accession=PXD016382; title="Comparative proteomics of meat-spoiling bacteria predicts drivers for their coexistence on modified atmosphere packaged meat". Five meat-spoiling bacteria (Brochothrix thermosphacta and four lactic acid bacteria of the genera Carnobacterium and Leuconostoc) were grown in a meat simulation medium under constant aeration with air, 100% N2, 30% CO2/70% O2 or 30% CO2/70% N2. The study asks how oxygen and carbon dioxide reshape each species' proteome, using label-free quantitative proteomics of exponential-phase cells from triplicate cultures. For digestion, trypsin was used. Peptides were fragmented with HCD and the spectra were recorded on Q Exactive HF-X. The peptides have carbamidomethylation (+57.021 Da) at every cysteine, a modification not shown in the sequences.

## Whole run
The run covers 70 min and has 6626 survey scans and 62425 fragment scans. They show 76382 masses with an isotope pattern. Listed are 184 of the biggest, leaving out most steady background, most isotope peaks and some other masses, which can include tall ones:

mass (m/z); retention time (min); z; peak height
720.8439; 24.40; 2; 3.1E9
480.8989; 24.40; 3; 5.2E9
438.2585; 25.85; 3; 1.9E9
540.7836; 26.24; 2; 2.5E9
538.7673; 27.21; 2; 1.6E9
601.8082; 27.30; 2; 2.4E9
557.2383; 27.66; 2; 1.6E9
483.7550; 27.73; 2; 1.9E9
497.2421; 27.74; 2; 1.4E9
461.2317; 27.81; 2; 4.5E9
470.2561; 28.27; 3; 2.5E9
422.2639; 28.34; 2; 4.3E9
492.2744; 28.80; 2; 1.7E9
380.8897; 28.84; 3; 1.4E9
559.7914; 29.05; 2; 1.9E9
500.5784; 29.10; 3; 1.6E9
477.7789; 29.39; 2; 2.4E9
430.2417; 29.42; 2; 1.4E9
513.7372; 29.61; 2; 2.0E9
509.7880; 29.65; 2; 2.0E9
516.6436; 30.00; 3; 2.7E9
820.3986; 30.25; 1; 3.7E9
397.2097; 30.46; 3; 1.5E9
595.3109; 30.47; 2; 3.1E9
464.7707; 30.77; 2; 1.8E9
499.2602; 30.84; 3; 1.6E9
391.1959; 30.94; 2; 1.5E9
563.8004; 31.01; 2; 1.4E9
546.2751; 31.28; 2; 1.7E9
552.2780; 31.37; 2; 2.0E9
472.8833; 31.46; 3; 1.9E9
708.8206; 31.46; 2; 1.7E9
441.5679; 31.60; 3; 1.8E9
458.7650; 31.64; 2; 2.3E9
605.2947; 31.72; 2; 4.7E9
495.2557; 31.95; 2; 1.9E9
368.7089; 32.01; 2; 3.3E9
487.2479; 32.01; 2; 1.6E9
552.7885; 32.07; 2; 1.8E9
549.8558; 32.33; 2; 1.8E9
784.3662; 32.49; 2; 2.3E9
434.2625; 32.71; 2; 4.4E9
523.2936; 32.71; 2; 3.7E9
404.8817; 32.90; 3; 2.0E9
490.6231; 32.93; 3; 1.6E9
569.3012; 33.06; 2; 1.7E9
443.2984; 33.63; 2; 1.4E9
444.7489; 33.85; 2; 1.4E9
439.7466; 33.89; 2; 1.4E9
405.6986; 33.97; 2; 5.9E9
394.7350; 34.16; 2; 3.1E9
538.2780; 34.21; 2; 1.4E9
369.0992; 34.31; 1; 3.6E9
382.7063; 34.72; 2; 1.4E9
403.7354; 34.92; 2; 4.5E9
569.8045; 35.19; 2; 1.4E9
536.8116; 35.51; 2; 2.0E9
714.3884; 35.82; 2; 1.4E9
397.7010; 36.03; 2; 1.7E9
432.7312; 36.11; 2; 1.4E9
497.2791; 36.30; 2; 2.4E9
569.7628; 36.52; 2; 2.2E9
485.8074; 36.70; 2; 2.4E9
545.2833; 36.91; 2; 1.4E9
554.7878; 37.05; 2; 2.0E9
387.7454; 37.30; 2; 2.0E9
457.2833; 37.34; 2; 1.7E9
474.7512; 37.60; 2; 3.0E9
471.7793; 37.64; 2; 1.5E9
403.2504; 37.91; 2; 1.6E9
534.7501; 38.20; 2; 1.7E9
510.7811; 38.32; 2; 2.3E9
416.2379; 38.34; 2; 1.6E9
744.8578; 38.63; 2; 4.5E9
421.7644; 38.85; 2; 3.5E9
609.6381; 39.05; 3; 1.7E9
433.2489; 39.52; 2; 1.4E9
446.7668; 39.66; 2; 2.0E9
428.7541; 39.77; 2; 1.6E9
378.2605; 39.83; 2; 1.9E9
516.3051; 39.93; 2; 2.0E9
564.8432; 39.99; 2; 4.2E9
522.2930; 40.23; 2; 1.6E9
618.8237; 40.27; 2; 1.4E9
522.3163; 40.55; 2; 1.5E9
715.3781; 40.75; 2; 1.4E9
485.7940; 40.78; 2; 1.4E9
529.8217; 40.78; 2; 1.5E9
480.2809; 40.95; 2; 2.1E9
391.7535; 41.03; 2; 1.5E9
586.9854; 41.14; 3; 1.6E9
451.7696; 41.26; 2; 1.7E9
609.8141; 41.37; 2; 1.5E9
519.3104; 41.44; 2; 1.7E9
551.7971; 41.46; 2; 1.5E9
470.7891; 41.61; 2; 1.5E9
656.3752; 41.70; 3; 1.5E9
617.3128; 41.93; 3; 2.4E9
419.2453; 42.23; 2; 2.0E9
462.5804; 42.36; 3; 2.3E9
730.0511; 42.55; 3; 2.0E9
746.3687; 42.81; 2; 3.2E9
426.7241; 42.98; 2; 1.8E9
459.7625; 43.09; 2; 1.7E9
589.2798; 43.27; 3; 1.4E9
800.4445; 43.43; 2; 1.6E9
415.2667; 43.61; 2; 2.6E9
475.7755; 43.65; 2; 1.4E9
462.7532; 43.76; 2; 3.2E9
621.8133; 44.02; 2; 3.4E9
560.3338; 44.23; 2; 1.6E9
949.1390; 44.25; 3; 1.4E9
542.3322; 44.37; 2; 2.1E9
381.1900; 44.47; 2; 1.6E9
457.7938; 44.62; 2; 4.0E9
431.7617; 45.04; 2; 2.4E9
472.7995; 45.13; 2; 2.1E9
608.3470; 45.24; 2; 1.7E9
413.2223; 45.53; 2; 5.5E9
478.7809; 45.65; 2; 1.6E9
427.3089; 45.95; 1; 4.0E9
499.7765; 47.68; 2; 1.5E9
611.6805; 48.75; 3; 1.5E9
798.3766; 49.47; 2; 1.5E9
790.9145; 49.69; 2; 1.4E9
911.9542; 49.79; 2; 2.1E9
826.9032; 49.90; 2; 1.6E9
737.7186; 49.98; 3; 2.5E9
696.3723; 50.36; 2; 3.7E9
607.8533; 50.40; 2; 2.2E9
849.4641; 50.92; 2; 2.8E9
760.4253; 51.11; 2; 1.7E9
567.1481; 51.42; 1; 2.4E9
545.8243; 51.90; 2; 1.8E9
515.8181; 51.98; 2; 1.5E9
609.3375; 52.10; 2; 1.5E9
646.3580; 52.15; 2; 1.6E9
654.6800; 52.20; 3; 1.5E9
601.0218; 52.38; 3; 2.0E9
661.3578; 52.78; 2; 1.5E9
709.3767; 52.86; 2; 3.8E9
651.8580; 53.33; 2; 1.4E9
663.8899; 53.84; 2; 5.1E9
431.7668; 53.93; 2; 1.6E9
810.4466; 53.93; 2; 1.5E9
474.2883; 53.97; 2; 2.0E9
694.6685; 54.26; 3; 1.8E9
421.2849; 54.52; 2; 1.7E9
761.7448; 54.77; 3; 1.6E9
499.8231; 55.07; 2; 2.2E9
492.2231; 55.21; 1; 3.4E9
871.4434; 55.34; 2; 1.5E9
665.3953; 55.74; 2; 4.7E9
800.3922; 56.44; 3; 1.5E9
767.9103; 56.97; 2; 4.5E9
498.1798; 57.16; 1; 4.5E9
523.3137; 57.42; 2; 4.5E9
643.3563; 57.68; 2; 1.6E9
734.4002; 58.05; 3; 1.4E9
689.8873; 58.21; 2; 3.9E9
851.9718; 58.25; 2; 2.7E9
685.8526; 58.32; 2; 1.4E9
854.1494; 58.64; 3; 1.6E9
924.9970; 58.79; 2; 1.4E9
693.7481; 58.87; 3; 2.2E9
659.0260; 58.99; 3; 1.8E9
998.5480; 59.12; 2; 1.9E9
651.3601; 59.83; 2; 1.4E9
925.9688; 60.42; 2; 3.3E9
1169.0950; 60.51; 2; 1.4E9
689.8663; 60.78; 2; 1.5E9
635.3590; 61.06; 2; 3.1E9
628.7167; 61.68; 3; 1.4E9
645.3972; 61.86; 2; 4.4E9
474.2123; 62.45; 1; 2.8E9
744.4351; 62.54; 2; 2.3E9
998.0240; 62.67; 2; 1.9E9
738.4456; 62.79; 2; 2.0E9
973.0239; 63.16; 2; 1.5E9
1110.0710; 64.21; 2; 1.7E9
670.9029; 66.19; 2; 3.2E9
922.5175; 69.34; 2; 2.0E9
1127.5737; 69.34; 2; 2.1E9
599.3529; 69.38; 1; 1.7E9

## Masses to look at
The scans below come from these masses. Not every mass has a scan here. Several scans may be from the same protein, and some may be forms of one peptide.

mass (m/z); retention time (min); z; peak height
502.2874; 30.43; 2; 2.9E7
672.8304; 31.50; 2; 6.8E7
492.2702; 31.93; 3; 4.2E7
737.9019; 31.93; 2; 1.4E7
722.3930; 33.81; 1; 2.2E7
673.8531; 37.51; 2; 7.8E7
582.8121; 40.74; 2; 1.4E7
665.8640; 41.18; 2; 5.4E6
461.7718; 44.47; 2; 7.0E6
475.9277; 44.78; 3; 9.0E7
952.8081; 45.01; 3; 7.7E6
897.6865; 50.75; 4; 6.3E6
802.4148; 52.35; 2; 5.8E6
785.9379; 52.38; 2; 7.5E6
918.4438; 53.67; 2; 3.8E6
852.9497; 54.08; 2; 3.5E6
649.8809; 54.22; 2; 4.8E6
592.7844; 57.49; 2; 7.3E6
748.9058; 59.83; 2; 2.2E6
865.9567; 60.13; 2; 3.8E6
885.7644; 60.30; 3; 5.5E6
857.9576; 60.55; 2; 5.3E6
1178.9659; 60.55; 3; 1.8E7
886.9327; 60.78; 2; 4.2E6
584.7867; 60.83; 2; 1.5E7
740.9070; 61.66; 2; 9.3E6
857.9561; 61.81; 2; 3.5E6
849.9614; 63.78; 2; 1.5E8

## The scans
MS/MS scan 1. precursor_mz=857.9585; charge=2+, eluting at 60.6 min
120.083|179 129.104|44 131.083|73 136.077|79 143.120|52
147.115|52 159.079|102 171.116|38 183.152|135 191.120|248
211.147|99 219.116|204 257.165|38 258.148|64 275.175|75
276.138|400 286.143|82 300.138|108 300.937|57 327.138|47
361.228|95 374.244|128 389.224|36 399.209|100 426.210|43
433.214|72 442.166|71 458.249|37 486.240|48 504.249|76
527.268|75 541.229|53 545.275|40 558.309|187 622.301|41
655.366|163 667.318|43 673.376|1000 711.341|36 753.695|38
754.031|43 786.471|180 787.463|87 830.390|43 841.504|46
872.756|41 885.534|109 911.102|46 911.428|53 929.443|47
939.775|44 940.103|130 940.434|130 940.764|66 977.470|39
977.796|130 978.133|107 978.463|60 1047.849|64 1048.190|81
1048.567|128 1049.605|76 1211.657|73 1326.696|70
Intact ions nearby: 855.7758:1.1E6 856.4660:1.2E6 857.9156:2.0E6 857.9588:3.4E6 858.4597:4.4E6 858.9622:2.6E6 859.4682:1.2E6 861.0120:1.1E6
Top hit: AFGLDYYVIPW(ox)VQK (prob. 70%)
Source protein: NADH:ubiquinone reductase (non-electrogenic) (RAK27_12665, A0AAW9KBH1), if the peptide is right
Fragment annotation:
mz,ion
673.376,y5
276.138,b3
191.120,a2
219.116,b2
558.309,y4-H2O
120.083,Imm-F
183.152,internal IP-CO
374.244,y3
885.534,y7
300.138,internal PW(ox)
399.209,internal PW(ox)V
211.147,internal IP
361.228,a4
286.143,internal GLD
136.077,Imm-Y
504.249,b5
275.175,y2
527.268,internal PW(ox)VQ
1211.657,y9
433.214,internal FGLD
442.166,internal DYY
1326.696,y10
258.148,y2-NH3
143.120,internal GL-CO
147.115,y1
486.240,b5-H2O
327.138,internal YY
129.104,y1-H2O
667.318,b6
426.210,internal YYV
830.390,b7
257.165,y2-H2O
171.116,internal GL
389.224,b4

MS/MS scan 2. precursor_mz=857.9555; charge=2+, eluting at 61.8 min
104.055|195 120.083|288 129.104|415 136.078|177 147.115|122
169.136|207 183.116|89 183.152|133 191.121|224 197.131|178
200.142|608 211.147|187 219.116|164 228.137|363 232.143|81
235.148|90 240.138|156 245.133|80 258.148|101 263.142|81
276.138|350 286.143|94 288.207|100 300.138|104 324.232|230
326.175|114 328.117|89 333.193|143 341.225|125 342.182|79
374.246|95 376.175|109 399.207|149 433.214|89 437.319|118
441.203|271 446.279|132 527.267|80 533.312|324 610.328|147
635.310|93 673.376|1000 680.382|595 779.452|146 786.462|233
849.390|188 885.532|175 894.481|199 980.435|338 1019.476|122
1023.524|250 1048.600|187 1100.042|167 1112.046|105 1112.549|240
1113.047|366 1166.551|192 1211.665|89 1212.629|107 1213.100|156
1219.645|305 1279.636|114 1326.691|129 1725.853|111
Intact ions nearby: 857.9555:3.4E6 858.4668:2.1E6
Top hit: AFGLDYYVIPW(ox)VQK (prob. 70%)
Source protein: NADH:ubiquinone reductase (non-electrogenic) (RAK27_12665, A0AAW9KBH1), if the peptide is right
Fragment annotation:
mz,ion
673.376,y5
129.104,y1-H2O
276.138,b3
120.083,Imm-F
786.462,y6
191.121,a2
1048.600,y8
136.078,Imm-Y
885.532,y7
219.116,b2
399.207,internal PW(ox)V
1326.691,y10
147.115,y1
258.148,y2-NH3
374.246,y3
286.143,internal GLD
1211.665,y9
433.214,internal FGLD
527.267,internal PW(ox)VQ

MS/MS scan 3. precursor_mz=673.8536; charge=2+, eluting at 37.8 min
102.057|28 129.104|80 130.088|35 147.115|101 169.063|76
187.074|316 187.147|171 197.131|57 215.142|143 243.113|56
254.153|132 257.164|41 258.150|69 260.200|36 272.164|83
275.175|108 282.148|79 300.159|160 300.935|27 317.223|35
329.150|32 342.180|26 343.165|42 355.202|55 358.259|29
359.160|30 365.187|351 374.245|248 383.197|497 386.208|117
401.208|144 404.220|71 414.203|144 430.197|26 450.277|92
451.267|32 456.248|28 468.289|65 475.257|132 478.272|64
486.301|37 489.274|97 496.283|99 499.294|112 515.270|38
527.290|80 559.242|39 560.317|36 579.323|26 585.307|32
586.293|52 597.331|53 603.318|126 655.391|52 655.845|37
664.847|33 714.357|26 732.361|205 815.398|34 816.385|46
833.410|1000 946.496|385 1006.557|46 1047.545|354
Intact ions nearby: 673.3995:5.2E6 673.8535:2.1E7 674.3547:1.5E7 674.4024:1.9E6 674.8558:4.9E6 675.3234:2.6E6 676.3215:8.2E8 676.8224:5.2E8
Top hit: EGLTITEQAEQK (prob. 99%)
Source protein: UPF0291 protein RAK27_05765 (RAK27_05765, A0AAW9K454)
Fragment annotation:
mz,ion
833.410,y7
383.197,b4-H2O
946.496,y8
1047.545,y9
187.074,b2
732.361,y6
187.147,internal LT-CO
300.159,b3
401.208,b4
215.142,internal LT
475.257,y4
603.318,y5
386.208,y3-H2O
275.175,y2
147.115,y1
496.283,b5-H2O
272.164,a3
129.104,y1-H2O
282.148,b3-H2O
169.063,b2-H2O
404.220,y3
258.150,y2-NH3
197.131,internal LT-H2O
597.331,b6-H2O
586.293,y5-NH3
816.385,y7-NH3
257.164,y2-H2O
515.270,y9-H2O++
130.088,y1-NH3
815.398,y7-H2O
664.847,precursor-H2O++
585.307,y5-H2O
329.150,internal EQA
359.160,internal TEQ
102.057,a1
714.357,y6-H2O
430.197,internal TEQA

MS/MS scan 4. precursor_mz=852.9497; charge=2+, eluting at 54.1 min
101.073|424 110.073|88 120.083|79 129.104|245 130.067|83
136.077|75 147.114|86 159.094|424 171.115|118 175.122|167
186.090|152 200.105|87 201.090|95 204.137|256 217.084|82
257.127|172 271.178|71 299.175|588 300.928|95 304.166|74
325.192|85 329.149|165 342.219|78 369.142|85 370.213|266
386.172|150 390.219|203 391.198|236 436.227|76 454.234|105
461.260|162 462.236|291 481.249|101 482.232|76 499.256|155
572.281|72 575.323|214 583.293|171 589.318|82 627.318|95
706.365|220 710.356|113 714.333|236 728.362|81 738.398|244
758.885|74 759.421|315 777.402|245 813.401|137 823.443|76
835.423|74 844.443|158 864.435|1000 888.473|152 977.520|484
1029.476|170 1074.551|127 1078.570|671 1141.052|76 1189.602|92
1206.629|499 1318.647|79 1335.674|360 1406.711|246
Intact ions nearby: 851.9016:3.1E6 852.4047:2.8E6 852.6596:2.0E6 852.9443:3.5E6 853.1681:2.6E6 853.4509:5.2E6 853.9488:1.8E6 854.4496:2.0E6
Top hit: IGQAEQTISAMLASER (prob. 90%)
Source protein: GntR family transcriptional regulator (RAK27_08960, A0AAW9JQ40)
Fragment annotation:
mz,ion
864.435,y8
1078.570,y10
299.175,b3
1206.629,y11
977.520,y9
101.073,Imm-Q
1335.674,y12
462.236,y4
370.213,b4
1406.711,y13
777.402,y7
391.198,y3
706.365,y6
575.323,y5
257.127,internal GQA
175.122,y1
329.149,internal QAE
499.256,b5
186.090,internal GQ
386.172,internal GQAE
171.115,b2
710.356,b7-H2O
481.249,b5-H2O
201.090,internal AE
627.318,b6
1189.602,y11-NH3
200.105,internal QA
217.084,internal SE
728.362,b7
1318.647,y12-NH3
342.219,a4
823.443,b8-H2O
482.232,b5-NH3
304.166,y2
758.885,y14-H2O++
271.178,a3

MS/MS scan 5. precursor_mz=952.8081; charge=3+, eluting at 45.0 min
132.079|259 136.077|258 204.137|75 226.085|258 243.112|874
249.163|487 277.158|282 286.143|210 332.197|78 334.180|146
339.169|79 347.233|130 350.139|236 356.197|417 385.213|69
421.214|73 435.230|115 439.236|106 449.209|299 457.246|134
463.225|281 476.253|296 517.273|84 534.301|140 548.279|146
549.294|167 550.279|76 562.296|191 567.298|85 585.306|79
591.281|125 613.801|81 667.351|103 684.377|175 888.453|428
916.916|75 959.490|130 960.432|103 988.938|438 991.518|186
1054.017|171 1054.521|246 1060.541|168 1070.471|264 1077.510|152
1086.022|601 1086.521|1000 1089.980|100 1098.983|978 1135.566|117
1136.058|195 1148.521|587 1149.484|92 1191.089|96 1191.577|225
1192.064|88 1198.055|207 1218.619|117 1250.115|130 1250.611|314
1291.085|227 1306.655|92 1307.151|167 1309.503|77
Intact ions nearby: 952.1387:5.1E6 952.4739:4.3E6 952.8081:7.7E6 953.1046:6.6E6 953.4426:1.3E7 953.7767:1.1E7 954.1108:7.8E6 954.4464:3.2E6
Top hit: unassigned

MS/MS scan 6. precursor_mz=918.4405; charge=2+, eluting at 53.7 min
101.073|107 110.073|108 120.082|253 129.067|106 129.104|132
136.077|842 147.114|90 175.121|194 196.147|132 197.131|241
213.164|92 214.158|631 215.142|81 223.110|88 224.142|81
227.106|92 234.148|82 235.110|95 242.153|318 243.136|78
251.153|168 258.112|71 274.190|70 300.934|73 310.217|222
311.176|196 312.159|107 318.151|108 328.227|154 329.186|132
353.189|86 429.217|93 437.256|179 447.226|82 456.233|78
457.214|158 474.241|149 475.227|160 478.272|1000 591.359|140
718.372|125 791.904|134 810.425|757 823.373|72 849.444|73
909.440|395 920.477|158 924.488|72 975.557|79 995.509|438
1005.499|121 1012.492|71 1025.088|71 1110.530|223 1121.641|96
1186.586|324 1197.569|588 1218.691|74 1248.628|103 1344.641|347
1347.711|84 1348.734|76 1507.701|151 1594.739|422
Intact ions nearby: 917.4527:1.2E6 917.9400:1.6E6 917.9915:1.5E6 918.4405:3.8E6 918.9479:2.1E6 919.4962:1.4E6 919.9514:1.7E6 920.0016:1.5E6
Top hit: QISYFSDGQPFEYVR (prob. 90%)
Source protein: GntR family transcriptional regulator (RAK27_08960, A0AAW9JQ40)
Fragment annotation:
mz,ion
136.077,Imm-Y
810.425,y6
214.158,a2
1197.569,y10
995.509,y8
1594.739,y13
909.440,precursor-H2O++
1344.641,y11
242.153,b2
120.082,Imm-F
1110.530,y9
311.176,b3-H2O
175.121,y1
437.256,y3
475.227,b4-NH3
920.477,y7-H2O
1507.701,y12
474.241,b4-H2O
329.186,b3
101.073,a1
312.159,b3-NH3
235.110,internal FS
224.142,b2-H2O
823.373,b7-H2O
274.190,y2

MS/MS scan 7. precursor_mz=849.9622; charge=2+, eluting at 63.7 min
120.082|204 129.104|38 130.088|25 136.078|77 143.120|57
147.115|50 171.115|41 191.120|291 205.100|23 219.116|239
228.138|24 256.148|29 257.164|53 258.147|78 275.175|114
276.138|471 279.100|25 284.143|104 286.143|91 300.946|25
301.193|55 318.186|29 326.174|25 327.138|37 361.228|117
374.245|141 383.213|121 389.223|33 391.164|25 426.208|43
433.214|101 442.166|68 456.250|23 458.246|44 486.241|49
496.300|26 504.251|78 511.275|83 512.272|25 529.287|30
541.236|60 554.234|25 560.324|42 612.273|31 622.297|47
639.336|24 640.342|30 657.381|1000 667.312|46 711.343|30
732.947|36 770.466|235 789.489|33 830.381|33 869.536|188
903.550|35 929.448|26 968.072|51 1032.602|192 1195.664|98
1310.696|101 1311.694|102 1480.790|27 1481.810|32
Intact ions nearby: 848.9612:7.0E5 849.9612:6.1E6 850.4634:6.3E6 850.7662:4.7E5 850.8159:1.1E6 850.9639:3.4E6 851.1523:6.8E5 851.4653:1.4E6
Top hit: AFGLDYYVIPWVQK (prob. 99%)
Source protein: NADH:ubiquinone reductase (non-electrogenic) (RAK27_12665, A0AAW9KBH1)
Fragment annotation:
mz,ion
657.381,y5
276.138,b3
191.120,a2
219.116,b2
770.466,y6
120.082,Imm-F
1032.602,y8
869.536,y7
374.245,y3
383.213,internal PWV
361.228,a4
275.175,y2
284.143,internal PW
1311.694,y10 isotope
433.214,internal FGLD
1310.696,y10
1195.664,y9
286.143,internal GLD
511.275,internal PWVQ
258.147,y2-NH3
504.251,b5
136.078,Imm-Y
442.166,internal DYY
541.236,internal DYYV
143.120,internal GL-CO
257.164,y2-H2O
147.115,y1
486.241,b5-H2O
667.312,b6
426.208,internal YYV
560.324,y4
171.115,internal GL
129.104,y1-H2O
327.138,internal YY
389.223,b4
830.381,b7
256.148,internal PW-CO
318.186,internal FGL
1480.790,y12
929.448,b8
496.300,internal VIPW
279.100,internal DY
130.088,y1-NH3
228.138,internal VQ
205.100,internal FG

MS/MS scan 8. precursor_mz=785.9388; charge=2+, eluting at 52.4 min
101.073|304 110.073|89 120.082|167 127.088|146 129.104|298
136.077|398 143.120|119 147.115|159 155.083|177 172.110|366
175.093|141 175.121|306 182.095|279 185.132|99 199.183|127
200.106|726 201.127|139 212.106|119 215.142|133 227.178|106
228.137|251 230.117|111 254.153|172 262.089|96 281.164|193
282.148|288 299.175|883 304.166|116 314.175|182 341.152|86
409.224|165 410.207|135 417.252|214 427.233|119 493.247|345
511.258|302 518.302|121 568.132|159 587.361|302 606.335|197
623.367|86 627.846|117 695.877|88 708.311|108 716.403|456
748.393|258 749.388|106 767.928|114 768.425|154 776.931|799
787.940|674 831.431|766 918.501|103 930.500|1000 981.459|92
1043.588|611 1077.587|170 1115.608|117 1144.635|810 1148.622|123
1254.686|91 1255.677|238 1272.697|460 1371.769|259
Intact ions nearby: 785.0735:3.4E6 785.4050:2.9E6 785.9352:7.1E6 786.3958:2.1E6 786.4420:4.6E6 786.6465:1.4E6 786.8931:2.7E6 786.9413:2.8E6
Top hit: QAVQTLVDEGILER (prob. 99%)
Source protein: GntR family transcriptional regulator (RAK27_08960, A0AAW9JQ40)
Fragment annotation:
mz,ion
930.500,y8
299.175,b3
1144.635,y10
776.931,precursor-H2O++
831.431,y7
200.106,b2
1043.588,y9
1272.697,y11
716.403,y6
172.110,a2
175.121,y1
101.073,a1
587.361,y5
511.258,b5-NH3
282.148,b3-NH3
182.095,b2-H2O
1371.769,y12
228.137,internal VQ
1255.677,y11-NH3
417.252,y3
281.164,b3-H2O
409.224,b4-H2O
410.207,b4-NH3
215.142,internal TL
199.183,internal IL-CO
427.233,b4
212.106,internal QT-H2O
627.846,y11-H2O++
304.166,y2
230.117,internal QT
227.178,internal IL
1254.686,y11-H2O

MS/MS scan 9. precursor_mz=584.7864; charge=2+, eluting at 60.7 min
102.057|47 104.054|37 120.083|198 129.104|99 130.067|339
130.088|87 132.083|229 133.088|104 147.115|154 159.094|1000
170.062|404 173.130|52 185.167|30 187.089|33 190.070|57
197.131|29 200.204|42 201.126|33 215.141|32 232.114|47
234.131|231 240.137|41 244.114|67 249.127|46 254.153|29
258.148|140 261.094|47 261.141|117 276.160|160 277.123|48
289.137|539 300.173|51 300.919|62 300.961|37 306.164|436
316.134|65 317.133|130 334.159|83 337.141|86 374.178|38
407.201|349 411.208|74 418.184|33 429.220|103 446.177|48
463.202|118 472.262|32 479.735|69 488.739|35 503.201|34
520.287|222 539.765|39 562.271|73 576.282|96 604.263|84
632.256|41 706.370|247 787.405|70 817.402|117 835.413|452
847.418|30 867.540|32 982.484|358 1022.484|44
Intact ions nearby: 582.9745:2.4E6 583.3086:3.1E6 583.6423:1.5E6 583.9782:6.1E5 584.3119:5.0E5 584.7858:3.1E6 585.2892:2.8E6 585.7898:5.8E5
Top hit: WFEWLMEK (prob. 99%)
Source protein: NADH:ubiquinone reductase (non-electrogenic) (RAK27_12665, A0AAW9KBH1)
Fragment annotation:
mz,ion
159.094,Imm-W
835.413,y6
306.164,a2
982.484,y7
407.201,y3
706.370,y5
520.287,y4
120.083,Imm-F
276.160,y2
147.115,y1
258.148,y2-H2O
463.202,b3
817.402,y6-H2O
429.220,internal EWL
129.104,y1-H2O
130.088,y1-NH3
334.159,b2
411.208,internal EWL-H2O
316.134,internal EW
300.173,internal WL
277.123,internal FE
102.057,Imm-E
261.094,internal ME
249.127,internal FE-CO
374.178,internal LME
104.054,Imm-M

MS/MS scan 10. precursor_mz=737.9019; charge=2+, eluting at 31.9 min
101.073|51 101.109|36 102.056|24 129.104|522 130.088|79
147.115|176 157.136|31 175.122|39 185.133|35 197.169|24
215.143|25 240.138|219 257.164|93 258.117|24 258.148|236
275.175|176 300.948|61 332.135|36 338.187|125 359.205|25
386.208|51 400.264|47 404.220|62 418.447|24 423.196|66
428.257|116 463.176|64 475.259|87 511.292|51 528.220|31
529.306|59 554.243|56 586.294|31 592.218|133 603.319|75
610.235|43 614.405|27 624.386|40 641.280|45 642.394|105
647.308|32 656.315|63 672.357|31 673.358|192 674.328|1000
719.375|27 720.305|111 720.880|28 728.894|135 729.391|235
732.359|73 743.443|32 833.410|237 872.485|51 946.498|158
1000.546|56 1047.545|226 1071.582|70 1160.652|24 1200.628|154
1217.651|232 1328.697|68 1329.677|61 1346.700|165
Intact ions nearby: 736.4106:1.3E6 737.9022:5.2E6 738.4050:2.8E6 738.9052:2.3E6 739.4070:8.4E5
Compared with scan 3, the neutral mass is about 128.10 Da heavier. Recurring here: scan 3's y2, y3, y4, y5, y6, y7, y8 and y9. Shifted by that mass: scan 3's b3 to 428.257 (b4 here), b4 to 529.306 (b5 here).
Top hit: KEGLTITEQAEQK (prob. 99%)
Source protein: UPF0291 protein RAK27_05765 (RAK27_05765, A0AAW9K454)
Fragment annotation:
mz,ion
129.104,y1-H2O
833.410,y7
258.148,b2
729.391,precursor-NH3++
1217.651,y11
1047.545,y9
240.138,b2-H2O
147.115,y1
275.175,y2
1346.700,y12
946.498,y8
1200.628,b11
728.894,precursor-H2O++
428.257,b4
642.394,b6
257.164,y2-H2O
475.259,y4
130.088,y1-NH3
603.319,y5
732.359,y6
1071.582,b10
1328.697,b12
404.220,y3
1329.677,y12-NH3
529.306,b5
1000.546,b9
386.208,y3-H2O
872.485,b8
511.292,b5-H2O
101.073,Imm-Q
400.264,a4
624.386,b6-H2O
101.109,a1
743.443,b7
586.294,y5-NH3
215.143,internal LT
102.056,Imm-E

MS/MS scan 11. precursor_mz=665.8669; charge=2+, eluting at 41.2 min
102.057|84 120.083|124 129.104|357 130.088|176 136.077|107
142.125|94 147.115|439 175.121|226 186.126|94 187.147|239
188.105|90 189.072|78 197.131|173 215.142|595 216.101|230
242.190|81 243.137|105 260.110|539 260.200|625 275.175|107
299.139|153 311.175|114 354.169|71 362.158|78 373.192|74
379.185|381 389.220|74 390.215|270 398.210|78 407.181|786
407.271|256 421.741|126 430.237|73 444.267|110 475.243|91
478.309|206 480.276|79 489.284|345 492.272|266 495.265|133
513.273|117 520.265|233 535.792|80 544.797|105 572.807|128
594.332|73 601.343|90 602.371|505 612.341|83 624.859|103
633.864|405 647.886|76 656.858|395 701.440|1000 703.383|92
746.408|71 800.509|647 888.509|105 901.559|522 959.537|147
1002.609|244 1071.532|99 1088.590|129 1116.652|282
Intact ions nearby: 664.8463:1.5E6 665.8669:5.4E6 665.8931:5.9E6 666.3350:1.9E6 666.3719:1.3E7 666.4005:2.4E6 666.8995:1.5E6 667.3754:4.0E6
Top hit: EIEAGKWEIGAK (prob. 90%)
Source protein: GntR family transcriptional regulator (RAK27_08960, A0AAW9JQ40)
Fragment annotation:
mz,ion
215.142,a2
147.115,y1
656.858,precursor-H2O++
129.104,y1-H2O
520.265,b9-NH3++
130.088,y1-NH3
959.537,y9
1088.590,y10
275.175,y3
243.137,b2
888.509,y8
544.797,y10++
703.383,y6
601.343,y11++
102.057,a1
535.792,y10-H2O++
480.276,y9++
354.169,b3-H2O

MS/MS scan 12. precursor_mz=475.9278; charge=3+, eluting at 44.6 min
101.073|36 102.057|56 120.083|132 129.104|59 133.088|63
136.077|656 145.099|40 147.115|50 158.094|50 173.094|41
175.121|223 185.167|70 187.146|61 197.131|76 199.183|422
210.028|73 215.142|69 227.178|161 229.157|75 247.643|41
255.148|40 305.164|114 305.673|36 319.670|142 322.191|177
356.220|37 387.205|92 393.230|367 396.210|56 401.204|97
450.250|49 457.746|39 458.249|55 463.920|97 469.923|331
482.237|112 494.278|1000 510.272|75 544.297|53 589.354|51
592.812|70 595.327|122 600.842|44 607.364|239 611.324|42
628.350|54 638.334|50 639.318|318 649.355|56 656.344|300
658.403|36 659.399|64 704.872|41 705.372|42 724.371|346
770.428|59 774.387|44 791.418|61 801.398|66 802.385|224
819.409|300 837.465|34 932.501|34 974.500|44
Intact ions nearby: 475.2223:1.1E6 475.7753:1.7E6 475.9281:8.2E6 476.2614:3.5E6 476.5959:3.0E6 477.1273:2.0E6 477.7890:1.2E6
Top hit: QLREEYLTAFR (prob. 99%)
Source protein: UPF0291 protein RAK27_05765 (RAK27_05765, A0AAW9K454)
Fragment annotation:
mz,ion
494.278,y4
136.077,Imm-Y
393.230,y3
469.923,precursor-H2O+++
639.318,b5-NH3
656.344,b5
819.409,b6
607.364,y5
802.385,b6-NH3
175.121,y1
322.191,y2
319.670,b5-H2O++
120.083,Imm-F
305.164,y2-NH3
401.204,b6-H2O++
197.131,internal LT-H2O
510.272,b4-NH3
592.812,y9++
215.142,internal LT
801.398,b6-H2O
791.418,a6
187.146,internal LT-CO
770.428,y6
102.057,Imm-E
649.355,y10++
628.350,a5
589.354,y5-H2O
158.094,y1-NH3
638.334,b5-H2O
173.094,internal TA
247.643,y4++
255.148,b4-H2O++
145.099,internal TA-CO
457.746,b7-H2O++
101.073,a1
932.501,b7

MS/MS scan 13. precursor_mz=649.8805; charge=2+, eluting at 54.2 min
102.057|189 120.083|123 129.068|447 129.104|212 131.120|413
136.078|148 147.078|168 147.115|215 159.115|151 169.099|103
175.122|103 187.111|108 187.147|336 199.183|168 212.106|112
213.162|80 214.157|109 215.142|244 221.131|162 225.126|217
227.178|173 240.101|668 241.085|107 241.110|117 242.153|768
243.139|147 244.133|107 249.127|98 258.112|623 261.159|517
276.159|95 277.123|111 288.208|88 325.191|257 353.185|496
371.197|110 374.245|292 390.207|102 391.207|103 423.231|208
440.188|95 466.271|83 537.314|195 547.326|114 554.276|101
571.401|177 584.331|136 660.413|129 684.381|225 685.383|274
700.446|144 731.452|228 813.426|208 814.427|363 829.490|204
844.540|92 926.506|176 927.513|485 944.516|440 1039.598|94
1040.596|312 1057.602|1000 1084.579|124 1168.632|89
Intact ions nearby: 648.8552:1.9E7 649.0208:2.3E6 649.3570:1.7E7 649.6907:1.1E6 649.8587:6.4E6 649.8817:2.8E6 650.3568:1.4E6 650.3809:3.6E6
Top hit: LQLDEEALVLR (prob. 99%)
Source protein: GntR family transcriptional regulator (RAK27_08960, A0AAW9JQ40)
Fragment annotation:
mz,ion
1057.602,y9
242.153,b2
944.516,y8
225.126,b2-NH3
829.490,y7
102.057,Imm-E
571.401,y5
926.506,y8-H2O
700.446,y6
584.331,y10-H2O++
214.157,a2
175.122,y1
1039.598,y9-H2O
1168.632,y10-NH3
288.208,y2
Looks chimeric with: EQILEFYINK/2 at m/z 648.85, with y1 147.115, b2 258.112, y2 261.159, b3 371.197, y3 374.245, y4 537.314, y5 684.381, y6 813.426

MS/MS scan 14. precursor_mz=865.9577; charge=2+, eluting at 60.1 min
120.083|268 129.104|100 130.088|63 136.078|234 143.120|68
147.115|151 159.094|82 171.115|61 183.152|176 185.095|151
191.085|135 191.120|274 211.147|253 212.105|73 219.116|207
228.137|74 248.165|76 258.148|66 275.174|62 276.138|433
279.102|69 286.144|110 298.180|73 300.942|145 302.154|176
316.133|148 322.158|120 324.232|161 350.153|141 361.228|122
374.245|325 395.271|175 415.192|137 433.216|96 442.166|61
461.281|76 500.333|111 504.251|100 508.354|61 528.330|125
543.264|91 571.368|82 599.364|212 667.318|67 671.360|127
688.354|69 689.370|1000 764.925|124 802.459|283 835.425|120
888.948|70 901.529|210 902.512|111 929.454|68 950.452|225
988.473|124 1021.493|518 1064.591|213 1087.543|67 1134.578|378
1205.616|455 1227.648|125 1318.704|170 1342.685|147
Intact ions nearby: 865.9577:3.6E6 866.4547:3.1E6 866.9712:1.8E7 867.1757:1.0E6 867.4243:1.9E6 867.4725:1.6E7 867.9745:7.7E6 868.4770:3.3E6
Against scan 7, this peptide measures about 31.99 Da heavier. Shared peaks include scan 7's b2, b3, b5, b6, b8, y1, y2 and y3. Shifted by that mass: scan 7's y5 to 689.370, y6 to 802.459, y7 to 901.529, y8 to 1064.591, y9 to 1227.648.
Top hit: AFGLDYYVIPW(diox)VQK (prob. 90%)
Source protein: NADH:ubiquinone reductase (non-electrogenic) (RAK27_12665, A0AAW9KBH1)
Fragment annotation:
mz,ion
689.370,y5
276.138,b3
374.245,y3
802.459,y6
191.120,a2
120.083,Imm-F
211.147,internal IP
136.078,Imm-Y
1064.591,y8
901.529,y7
219.116,b2
183.152,internal IP-CO
147.115,y1
316.133,internal PW(diox)
1342.685,y10
1227.648,y9
286.144,internal GLD
504.251,b5
129.104,y1-H2O
433.216,internal FGLD
543.264,internal PW(diox)VQ
159.094,Imm-W
228.137,internal VQ
279.102,internal DY
929.454,b8
143.120,internal GL-CO
667.318,b6
258.148,y2-NH3
130.088,y1-NH3
275.174,y2
171.115,internal GL
442.166,internal DYY

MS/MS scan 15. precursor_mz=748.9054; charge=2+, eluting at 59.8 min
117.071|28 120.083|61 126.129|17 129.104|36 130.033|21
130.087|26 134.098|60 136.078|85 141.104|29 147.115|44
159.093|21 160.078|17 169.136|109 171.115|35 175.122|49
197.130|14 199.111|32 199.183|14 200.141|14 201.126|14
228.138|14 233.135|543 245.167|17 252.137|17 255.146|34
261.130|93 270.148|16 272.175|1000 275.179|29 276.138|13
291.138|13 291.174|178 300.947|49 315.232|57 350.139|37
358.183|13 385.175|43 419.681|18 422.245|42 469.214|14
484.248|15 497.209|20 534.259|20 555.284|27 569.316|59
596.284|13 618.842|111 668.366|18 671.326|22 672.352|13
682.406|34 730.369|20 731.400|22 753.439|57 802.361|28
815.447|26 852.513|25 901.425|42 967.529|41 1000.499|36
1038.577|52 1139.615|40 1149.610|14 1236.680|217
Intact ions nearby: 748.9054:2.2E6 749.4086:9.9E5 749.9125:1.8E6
Top hit: M(ox)LPTADVALFFQK (prob. 99%)
Source protein: NADH:ubiquinone reductase (non-electrogenic) (RAK27_12665, A0AAW9KBH1)
Fragment annotation:
mz,ion
233.135,a2
1236.680,y11
618.842,y11++
261.130,b2
120.083,Imm-F
569.316,y4
753.439,y6
1038.577,y9
147.115,y1
385.175,internal PTAD
422.245,y3
967.529,y8
1139.615,y10
129.104,y1-H2O
682.406,y5
275.179,y2
555.284,internal PTADVA
130.087,y1-NH3
852.513,y7
252.137,internal PTA-H2O
270.148,internal PTA
484.248,internal PTADV
197.130,b2-CH4SO
358.183,b3

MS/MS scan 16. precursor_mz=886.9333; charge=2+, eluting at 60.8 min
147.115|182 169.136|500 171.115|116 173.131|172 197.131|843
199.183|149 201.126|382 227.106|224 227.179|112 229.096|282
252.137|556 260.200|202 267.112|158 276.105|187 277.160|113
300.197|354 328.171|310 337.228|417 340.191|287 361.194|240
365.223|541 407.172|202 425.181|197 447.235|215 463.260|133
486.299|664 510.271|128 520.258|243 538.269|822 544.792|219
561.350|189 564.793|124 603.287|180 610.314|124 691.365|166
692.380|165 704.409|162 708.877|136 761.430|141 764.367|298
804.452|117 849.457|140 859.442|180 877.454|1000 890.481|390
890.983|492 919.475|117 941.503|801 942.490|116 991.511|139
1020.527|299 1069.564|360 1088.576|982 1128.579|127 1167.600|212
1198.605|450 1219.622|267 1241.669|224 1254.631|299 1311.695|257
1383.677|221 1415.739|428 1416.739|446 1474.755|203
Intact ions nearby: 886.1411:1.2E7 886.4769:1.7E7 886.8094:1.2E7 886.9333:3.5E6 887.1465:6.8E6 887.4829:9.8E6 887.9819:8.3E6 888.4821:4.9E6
Top hit: MSGIESFTDIMLSQGR at M+1 (prob. 90%)
Source protein: GntR family transcriptional regulator (RAK27_08960, A0AAW9JQ40)
Fragment annotation:
mz,ion
1254.631,y11
1020.527,y9
1383.677,y12
447.235,y4
1167.600,y10
276.105,b3
691.365,y6
804.452,y7
919.475,y8

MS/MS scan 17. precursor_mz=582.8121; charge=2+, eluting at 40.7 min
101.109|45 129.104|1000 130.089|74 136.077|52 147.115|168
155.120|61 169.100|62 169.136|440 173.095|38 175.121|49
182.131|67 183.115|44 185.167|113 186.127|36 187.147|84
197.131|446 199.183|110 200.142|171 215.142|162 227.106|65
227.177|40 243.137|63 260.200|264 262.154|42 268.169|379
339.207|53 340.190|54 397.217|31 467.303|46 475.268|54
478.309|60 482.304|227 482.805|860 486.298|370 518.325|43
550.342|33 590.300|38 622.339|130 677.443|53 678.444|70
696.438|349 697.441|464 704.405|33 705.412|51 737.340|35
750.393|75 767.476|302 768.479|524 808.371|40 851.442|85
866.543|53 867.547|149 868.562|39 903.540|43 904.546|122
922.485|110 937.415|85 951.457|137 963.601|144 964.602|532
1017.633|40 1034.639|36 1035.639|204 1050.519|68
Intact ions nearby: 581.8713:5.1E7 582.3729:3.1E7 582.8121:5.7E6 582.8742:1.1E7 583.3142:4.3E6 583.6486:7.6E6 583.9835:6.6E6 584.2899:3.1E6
Top hit: ELATQFNVSR (prob. 90%)
Source protein: GntR family transcriptional regulator (RAK27_08960, A0AAW9JQ40)
Fragment annotation:
mz,ion
215.142,a2
622.339,y5
922.485,y8
851.442,y7
750.393,y6
243.137,b2
475.268,y4
175.121,y1
262.154,y2
397.217,b4-H2O
Looks chimeric with: KAPVAPIPEIK/2 at m/z 581.87, with y1 147.115, b2 200.142, y2 260.200, b5 467.303, y4 486.298, b7 677.443, y6 696.438, y7 767.476, y8 866.543, b9 903.540, y9 963.601, y10 1034.639

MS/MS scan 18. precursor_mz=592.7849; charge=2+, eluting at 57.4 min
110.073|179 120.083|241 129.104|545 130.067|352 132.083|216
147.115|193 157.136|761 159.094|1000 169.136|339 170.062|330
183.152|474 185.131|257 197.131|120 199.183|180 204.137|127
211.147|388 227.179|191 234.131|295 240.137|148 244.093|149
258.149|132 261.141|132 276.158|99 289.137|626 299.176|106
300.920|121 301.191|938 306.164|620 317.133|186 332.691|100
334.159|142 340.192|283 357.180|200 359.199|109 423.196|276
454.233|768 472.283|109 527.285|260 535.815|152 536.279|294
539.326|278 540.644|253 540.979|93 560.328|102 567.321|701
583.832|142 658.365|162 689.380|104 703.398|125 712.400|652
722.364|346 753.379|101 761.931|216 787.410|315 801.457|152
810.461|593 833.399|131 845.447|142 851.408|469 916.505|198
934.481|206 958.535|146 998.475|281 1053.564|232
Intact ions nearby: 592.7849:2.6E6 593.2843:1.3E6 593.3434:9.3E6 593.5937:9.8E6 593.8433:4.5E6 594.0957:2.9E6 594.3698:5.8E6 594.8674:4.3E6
Relative to scan 9, this peptide measures about 16.00 Da heavier. The peaks in common include scan 9's b2, y1 and y2. Moved by the same mass: scan 9's y3 to 423.196, y4 to 536.279, y5 to 722.364, y6 to 851.408, y7 to 998.475.
Top hit: WFEWLM(ox)EK (prob. 99%)
Source protein: NADH:ubiquinone reductase (non-electrogenic) (RAK27_12665, A0AAW9KBH1)
Fragment annotation:
mz,ion
159.094,Imm-W
306.164,a2
129.104,y1-H2O
851.408,y6
722.364,y5
787.410,y6-CH4SO
536.279,y4
998.475,y7
423.196,y3
120.083,Imm-F
934.481,y7-CH4SO
147.115,y1
658.365,y5-CH4SO
334.159,b2
258.149,y2-H2O
833.399,y6-H2O
359.199,y3-CH4SO
472.283,y4-CH4SO
276.158,y2

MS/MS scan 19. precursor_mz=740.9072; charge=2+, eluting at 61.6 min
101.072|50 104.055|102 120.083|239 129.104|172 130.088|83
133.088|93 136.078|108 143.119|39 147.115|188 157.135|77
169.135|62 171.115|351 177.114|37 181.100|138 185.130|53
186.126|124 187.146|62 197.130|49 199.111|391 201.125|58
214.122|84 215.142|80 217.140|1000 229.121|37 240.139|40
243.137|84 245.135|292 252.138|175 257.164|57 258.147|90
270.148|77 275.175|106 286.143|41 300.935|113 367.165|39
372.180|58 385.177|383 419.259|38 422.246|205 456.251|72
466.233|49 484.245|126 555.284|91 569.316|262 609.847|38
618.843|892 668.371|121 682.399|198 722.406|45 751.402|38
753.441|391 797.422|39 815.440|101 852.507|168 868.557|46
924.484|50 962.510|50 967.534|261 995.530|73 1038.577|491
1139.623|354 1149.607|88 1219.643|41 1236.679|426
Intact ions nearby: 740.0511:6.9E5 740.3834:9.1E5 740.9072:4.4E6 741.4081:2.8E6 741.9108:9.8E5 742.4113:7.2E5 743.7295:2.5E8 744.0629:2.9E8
Relative to scan 15, the neutral mass is about 16.00 Da lighter. Recurring here: that scan's y5, y6, y7, y8, y9, y10, y11 and y11++. Moved by the same mass: scan 15's b2 to 245.135.
Top hit: MLPTADVALFFQK (prob. 99%)
Source protein: NADH:ubiquinone reductase (non-electrogenic) (RAK27_12665, A0AAW9KBH1)
Fragment annotation:
mz,ion
217.140,a2
618.843,y11++
1038.577,y9
1236.679,y11
199.111,internal PT
753.441,y6
385.177,internal PTAD
1139.623,y10
171.115,internal VA
245.135,b2
569.316,y4
967.534,y8
120.083,Imm-F
422.246,y3
682.399,y5
147.115,y1
252.138,internal PTA-H2O
129.104,y1-H2O
852.507,y7
181.100,internal PT-H2O
484.245,internal PTADV
275.175,y2
104.055,Imm-M
555.284,internal PTADVA
258.147,y2-NH3
130.088,y1-NH3
270.148,internal PTA
157.135,internal AL-CO
257.164,y2-H2O
185.130,internal AL
101.072,Imm-Q
1219.643,y11-NH3
286.143,internal ADV
143.119,internal VA-CO

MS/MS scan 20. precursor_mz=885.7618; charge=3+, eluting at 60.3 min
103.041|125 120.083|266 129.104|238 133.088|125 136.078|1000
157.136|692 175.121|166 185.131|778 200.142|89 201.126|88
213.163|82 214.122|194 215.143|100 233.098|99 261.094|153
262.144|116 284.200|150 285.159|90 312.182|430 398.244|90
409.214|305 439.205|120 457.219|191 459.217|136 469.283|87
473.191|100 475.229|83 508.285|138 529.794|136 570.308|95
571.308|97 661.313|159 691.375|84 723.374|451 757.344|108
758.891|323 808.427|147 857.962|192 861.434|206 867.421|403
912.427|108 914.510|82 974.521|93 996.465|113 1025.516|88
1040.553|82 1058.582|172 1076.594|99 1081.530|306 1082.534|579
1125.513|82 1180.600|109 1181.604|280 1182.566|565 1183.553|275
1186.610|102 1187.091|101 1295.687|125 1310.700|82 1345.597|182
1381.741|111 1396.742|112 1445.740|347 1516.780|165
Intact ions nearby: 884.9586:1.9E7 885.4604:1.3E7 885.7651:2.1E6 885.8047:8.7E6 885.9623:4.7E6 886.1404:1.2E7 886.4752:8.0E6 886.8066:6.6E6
Top hit: EVAKPIFGFSYAYGEEPMMVFDK (prob. 90%)
Source protein: NADH:ubiquinone reductase (non-electrogenic) (RAK27_12665, A0AAW9KBH1)
Fragment annotation:
mz,ion
136.078,Imm-Y
867.421,y7
409.214,y3
120.083,Imm-F
129.104,y1-H2O
1345.597,y11
1058.582,b10-H2O
508.285,y4
459.217,internal PMMV
529.794,b10-H2O++
439.205,internal FGFS
262.144,y2
996.465,y8
1076.594,b10
201.126,a2
1125.513,y9
1310.700,b12
Looks chimeric with: AIVNADDEIVVAPVM(ox)QLSLSFDHR/3 at m/z 885.80, with y1 175.121, b2 185.131, b3 284.200, y2 312.182, b4 398.244, b5 469.283, y5 661.313, y7 861.434, y8 974.521, y12 1445.740, y13 1516.780

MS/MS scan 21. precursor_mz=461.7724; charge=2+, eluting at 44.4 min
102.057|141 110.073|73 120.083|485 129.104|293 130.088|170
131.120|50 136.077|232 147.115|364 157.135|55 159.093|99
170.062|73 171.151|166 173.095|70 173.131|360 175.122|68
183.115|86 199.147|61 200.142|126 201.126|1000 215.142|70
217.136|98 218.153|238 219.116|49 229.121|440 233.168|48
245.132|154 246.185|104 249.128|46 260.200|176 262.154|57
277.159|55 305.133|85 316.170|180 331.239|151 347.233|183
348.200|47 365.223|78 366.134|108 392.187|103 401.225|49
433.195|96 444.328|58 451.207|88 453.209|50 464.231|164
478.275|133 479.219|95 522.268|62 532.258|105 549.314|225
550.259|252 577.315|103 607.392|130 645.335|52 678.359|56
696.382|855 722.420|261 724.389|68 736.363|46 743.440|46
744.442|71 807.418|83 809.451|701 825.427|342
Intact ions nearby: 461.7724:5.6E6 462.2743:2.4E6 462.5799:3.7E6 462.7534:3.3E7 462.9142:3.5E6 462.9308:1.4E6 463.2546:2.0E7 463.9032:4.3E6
Top hit: ISDYLAIK (prob. 99%)
Source protein: GntR family transcriptional regulator (RAK27_08960, A0AAW9JQ40)
Fragment annotation:
mz,ion
201.126,b2
809.451,y7
147.115,y1
173.131,a2
129.104,y1-H2O
722.420,y6
136.077,Imm-Y
260.200,y2
130.088,y1-NH3
331.239,y3
607.392,y5
366.134,internal SDY
392.187,internal DYL
479.219,b4
183.115,b2-H2O
444.328,y4
645.335,b6-H2O
Looks chimeric with: VEFAMTVK/2 at m/z 462.75, with b2 229.121, y2 246.185, y3 347.233, y4 478.275, y5 549.314, y6 696.382, y7 825.427

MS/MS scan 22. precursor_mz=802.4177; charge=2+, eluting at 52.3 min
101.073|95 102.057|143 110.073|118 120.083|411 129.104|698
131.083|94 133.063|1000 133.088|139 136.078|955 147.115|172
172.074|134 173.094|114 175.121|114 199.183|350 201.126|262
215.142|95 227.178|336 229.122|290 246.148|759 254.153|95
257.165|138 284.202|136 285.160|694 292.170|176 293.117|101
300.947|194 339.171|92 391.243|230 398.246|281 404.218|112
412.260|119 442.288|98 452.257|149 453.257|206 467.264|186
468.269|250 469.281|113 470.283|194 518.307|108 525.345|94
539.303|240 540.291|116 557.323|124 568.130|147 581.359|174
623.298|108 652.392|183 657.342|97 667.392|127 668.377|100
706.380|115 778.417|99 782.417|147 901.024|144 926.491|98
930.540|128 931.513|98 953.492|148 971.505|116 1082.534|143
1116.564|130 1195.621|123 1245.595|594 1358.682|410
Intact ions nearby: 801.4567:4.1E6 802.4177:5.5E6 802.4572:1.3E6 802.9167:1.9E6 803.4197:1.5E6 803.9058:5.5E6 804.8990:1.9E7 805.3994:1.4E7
Top hit: YKVYLDGNYELLN (prob. 99%)
Source protein: Lipoprotein (RAK27_05920, A0AAW9JRP6)
Fragment annotation:
mz,ion
133.063,y1
136.078,Imm-Y
246.148,y2
1245.595,b10
1358.682,b11
229.122,y2-NH3
391.243,b3
292.170,b2
953.492,b8
782.417,b6
102.057,Imm-E
667.392,b5
623.298,b10++

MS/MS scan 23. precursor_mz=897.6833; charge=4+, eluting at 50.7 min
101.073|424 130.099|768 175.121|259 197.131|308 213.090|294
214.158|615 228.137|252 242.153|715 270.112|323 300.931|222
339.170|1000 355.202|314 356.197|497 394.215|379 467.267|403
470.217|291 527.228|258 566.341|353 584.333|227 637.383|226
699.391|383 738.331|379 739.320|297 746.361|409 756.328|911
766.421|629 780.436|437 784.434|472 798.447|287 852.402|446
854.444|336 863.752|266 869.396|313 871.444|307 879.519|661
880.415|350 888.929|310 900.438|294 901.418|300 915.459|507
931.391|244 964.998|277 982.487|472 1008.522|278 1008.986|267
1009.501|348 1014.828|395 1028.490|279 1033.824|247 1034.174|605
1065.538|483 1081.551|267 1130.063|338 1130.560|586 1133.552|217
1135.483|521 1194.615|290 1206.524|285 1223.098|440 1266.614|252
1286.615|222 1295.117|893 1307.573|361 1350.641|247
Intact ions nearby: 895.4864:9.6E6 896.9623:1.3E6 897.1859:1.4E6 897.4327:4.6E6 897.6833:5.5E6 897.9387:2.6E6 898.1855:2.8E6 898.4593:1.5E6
Top hit: QLNMGPDIQGSGEENSVTELEKDDKGDFYTIR at M+2 (prob. 80%); QLNMGPDIQ(deam)GSGEENSVTELEKDDKGDFYTIR at M+1 (prob. 5%)
A deamidated peptide is hard to tell from a heavier isotope of the unmodified one.
Source protein: Lipoprotein (RAK27_05920, A0AAW9JRP6)
Fragment annotation (top candidate):
mz,ion
339.170,b3-NH3
1295.117,y23++
242.153,b2
214.158,a2
1130.560,y19++ isotope
915.459,y15++
356.197,b3
1065.538,y18++
982.487,y26+++
852.402,b8-NH3
1223.098,y21++
101.073,a1
1014.828,y27+++
699.391,y5
738.331,b7-H2O
1130.063,y19++
270.112,internal GPD
871.444,y7
739.320,b7-NH3
213.090,internal PD
470.217,b4-NH3
1008.522,y17++
964.998,y16++
863.752,y23+++
175.121,y1
527.228,b5-NH3
1266.614,y22++
228.137,internal LN
1033.824,y28+++
1350.641,y24-NH3++
1286.615,y23-NH3++

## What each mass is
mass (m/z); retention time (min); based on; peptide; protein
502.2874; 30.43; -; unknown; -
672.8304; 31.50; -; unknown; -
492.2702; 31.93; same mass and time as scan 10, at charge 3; KEGLTITEQAEQK; UPF0291 protein RAK27_05765 (A0AAW9K454)
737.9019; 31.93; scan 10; KEGLTITEQAEQK; UPF0291 protein RAK27_05765 (A0AAW9K454)
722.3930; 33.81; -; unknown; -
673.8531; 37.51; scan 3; EGLTITEQAEQK; UPF0291 protein RAK27_05765 (A0AAW9K454)
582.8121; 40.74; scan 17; ELATQFNVSR; GntR family transcriptional regulator (A0AAW9JQ40)
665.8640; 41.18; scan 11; EIEAGKWEIGAK; GntR family transcriptional regulator (A0AAW9JQ40)
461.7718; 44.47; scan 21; ISDYLAIK; GntR family transcriptional regulator (A0AAW9JQ40)
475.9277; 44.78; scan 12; QLREEYLTAFR; UPF0291 protein RAK27_05765 (A0AAW9K454)
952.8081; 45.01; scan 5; unknown; -
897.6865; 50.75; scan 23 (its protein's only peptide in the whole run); QLNMGPDIQGSGEENSVTELEKDDKGDFYTIR at M+2 (uncertain); Lipoprotein (A0AAW9JRP6) (rests on one peptide)
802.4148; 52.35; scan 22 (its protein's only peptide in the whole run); YKVYLDGNYELLN; Lipoprotein (A0AAW9JRP6) (rests on one peptide)
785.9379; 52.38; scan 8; QAVQTLVDEGILER; GntR family transcriptional regulator (A0AAW9JQ40)
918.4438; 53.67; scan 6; QISYFSDGQPFEYVR; GntR family transcriptional regulator (A0AAW9JQ40)
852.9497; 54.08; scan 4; IGQAEQTISAMLASER; GntR family transcriptional regulator (A0AAW9JQ40)
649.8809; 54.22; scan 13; LQLDEEALVLR; GntR family transcriptional regulator (A0AAW9JQ40)
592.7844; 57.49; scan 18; WFEWLM(ox)EK; NADH:ubiquinone reductase (non-electrogenic) (A0AAW9KBH1)
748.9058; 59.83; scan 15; M(ox)LPTADVALFFQK; NADH:ubiquinone reductase (non-electrogenic) (A0AAW9KBH1)
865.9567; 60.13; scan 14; AFGLDYYVIPW(diox)VQK; NADH:ubiquinone reductase (non-electrogenic) (A0AAW9KBH1)
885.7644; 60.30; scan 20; EVAKPIFGFSYAYGEEPMMVFDK; NADH:ubiquinone reductase (non-electrogenic) (A0AAW9KBH1)
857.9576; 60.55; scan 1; AFGLDYYVIPW(ox)VQK (uncertain); NADH:ubiquinone reductase (non-electrogenic) (A0AAW9KBH1), if the peptide is right
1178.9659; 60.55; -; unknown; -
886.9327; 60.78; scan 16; MSGIESFTDIMLSQGR at M+1; GntR family transcriptional regulator (A0AAW9JQ40)
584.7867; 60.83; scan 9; WFEWLMEK; NADH:ubiquinone reductase (non-electrogenic) (A0AAW9KBH1)
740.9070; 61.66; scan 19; MLPTADVALFFQK; NADH:ubiquinone reductase (non-electrogenic) (A0AAW9KBH1)
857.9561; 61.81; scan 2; AFGLDYYVIPW(ox)VQK (uncertain); NADH:ubiquinone reductase (non-electrogenic) (A0AAW9KBH1), if the peptide is right
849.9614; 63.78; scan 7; AFGLDYYVIPWVQK; NADH:ubiquinone reductase (non-electrogenic) (A0AAW9KBH1)

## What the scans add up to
- Scans 3, 10 and 12: 3 peptides of UPF0291 protein RAK27_05765 (RAK27_05765, A0AAW9K454). These scans cover residues 19-42 of its 79 residues.
- Scans 4, 6, 8, 11, 13, 16, 17 and 21: 8 peptides of GntR family transcriptional regulator (RAK27_08960, A0AAW9JQ40). These scans cover residues 18-29, 35-44, 49-62, 79-94, 116-126, 174-197 and 207-221 of its 237 residues.
- Scans 7, 9, 14, 15, 18, 19 and 20: 4 peptides of NADH:ubiquinone reductase (non-electrogenic) (RAK27_12665, A0AAW9KBH1). These scans cover residues 484-506, 510-530 and 590-603 of its 620 residues. Scans 1 and 2 may belong here too.
- Scans 22 and 23: 2 peptides of Lipoprotein (RAK27_05920, A0AAW9JRP6). These scans cover residues 99-130 and 148-160 of its 160 residues.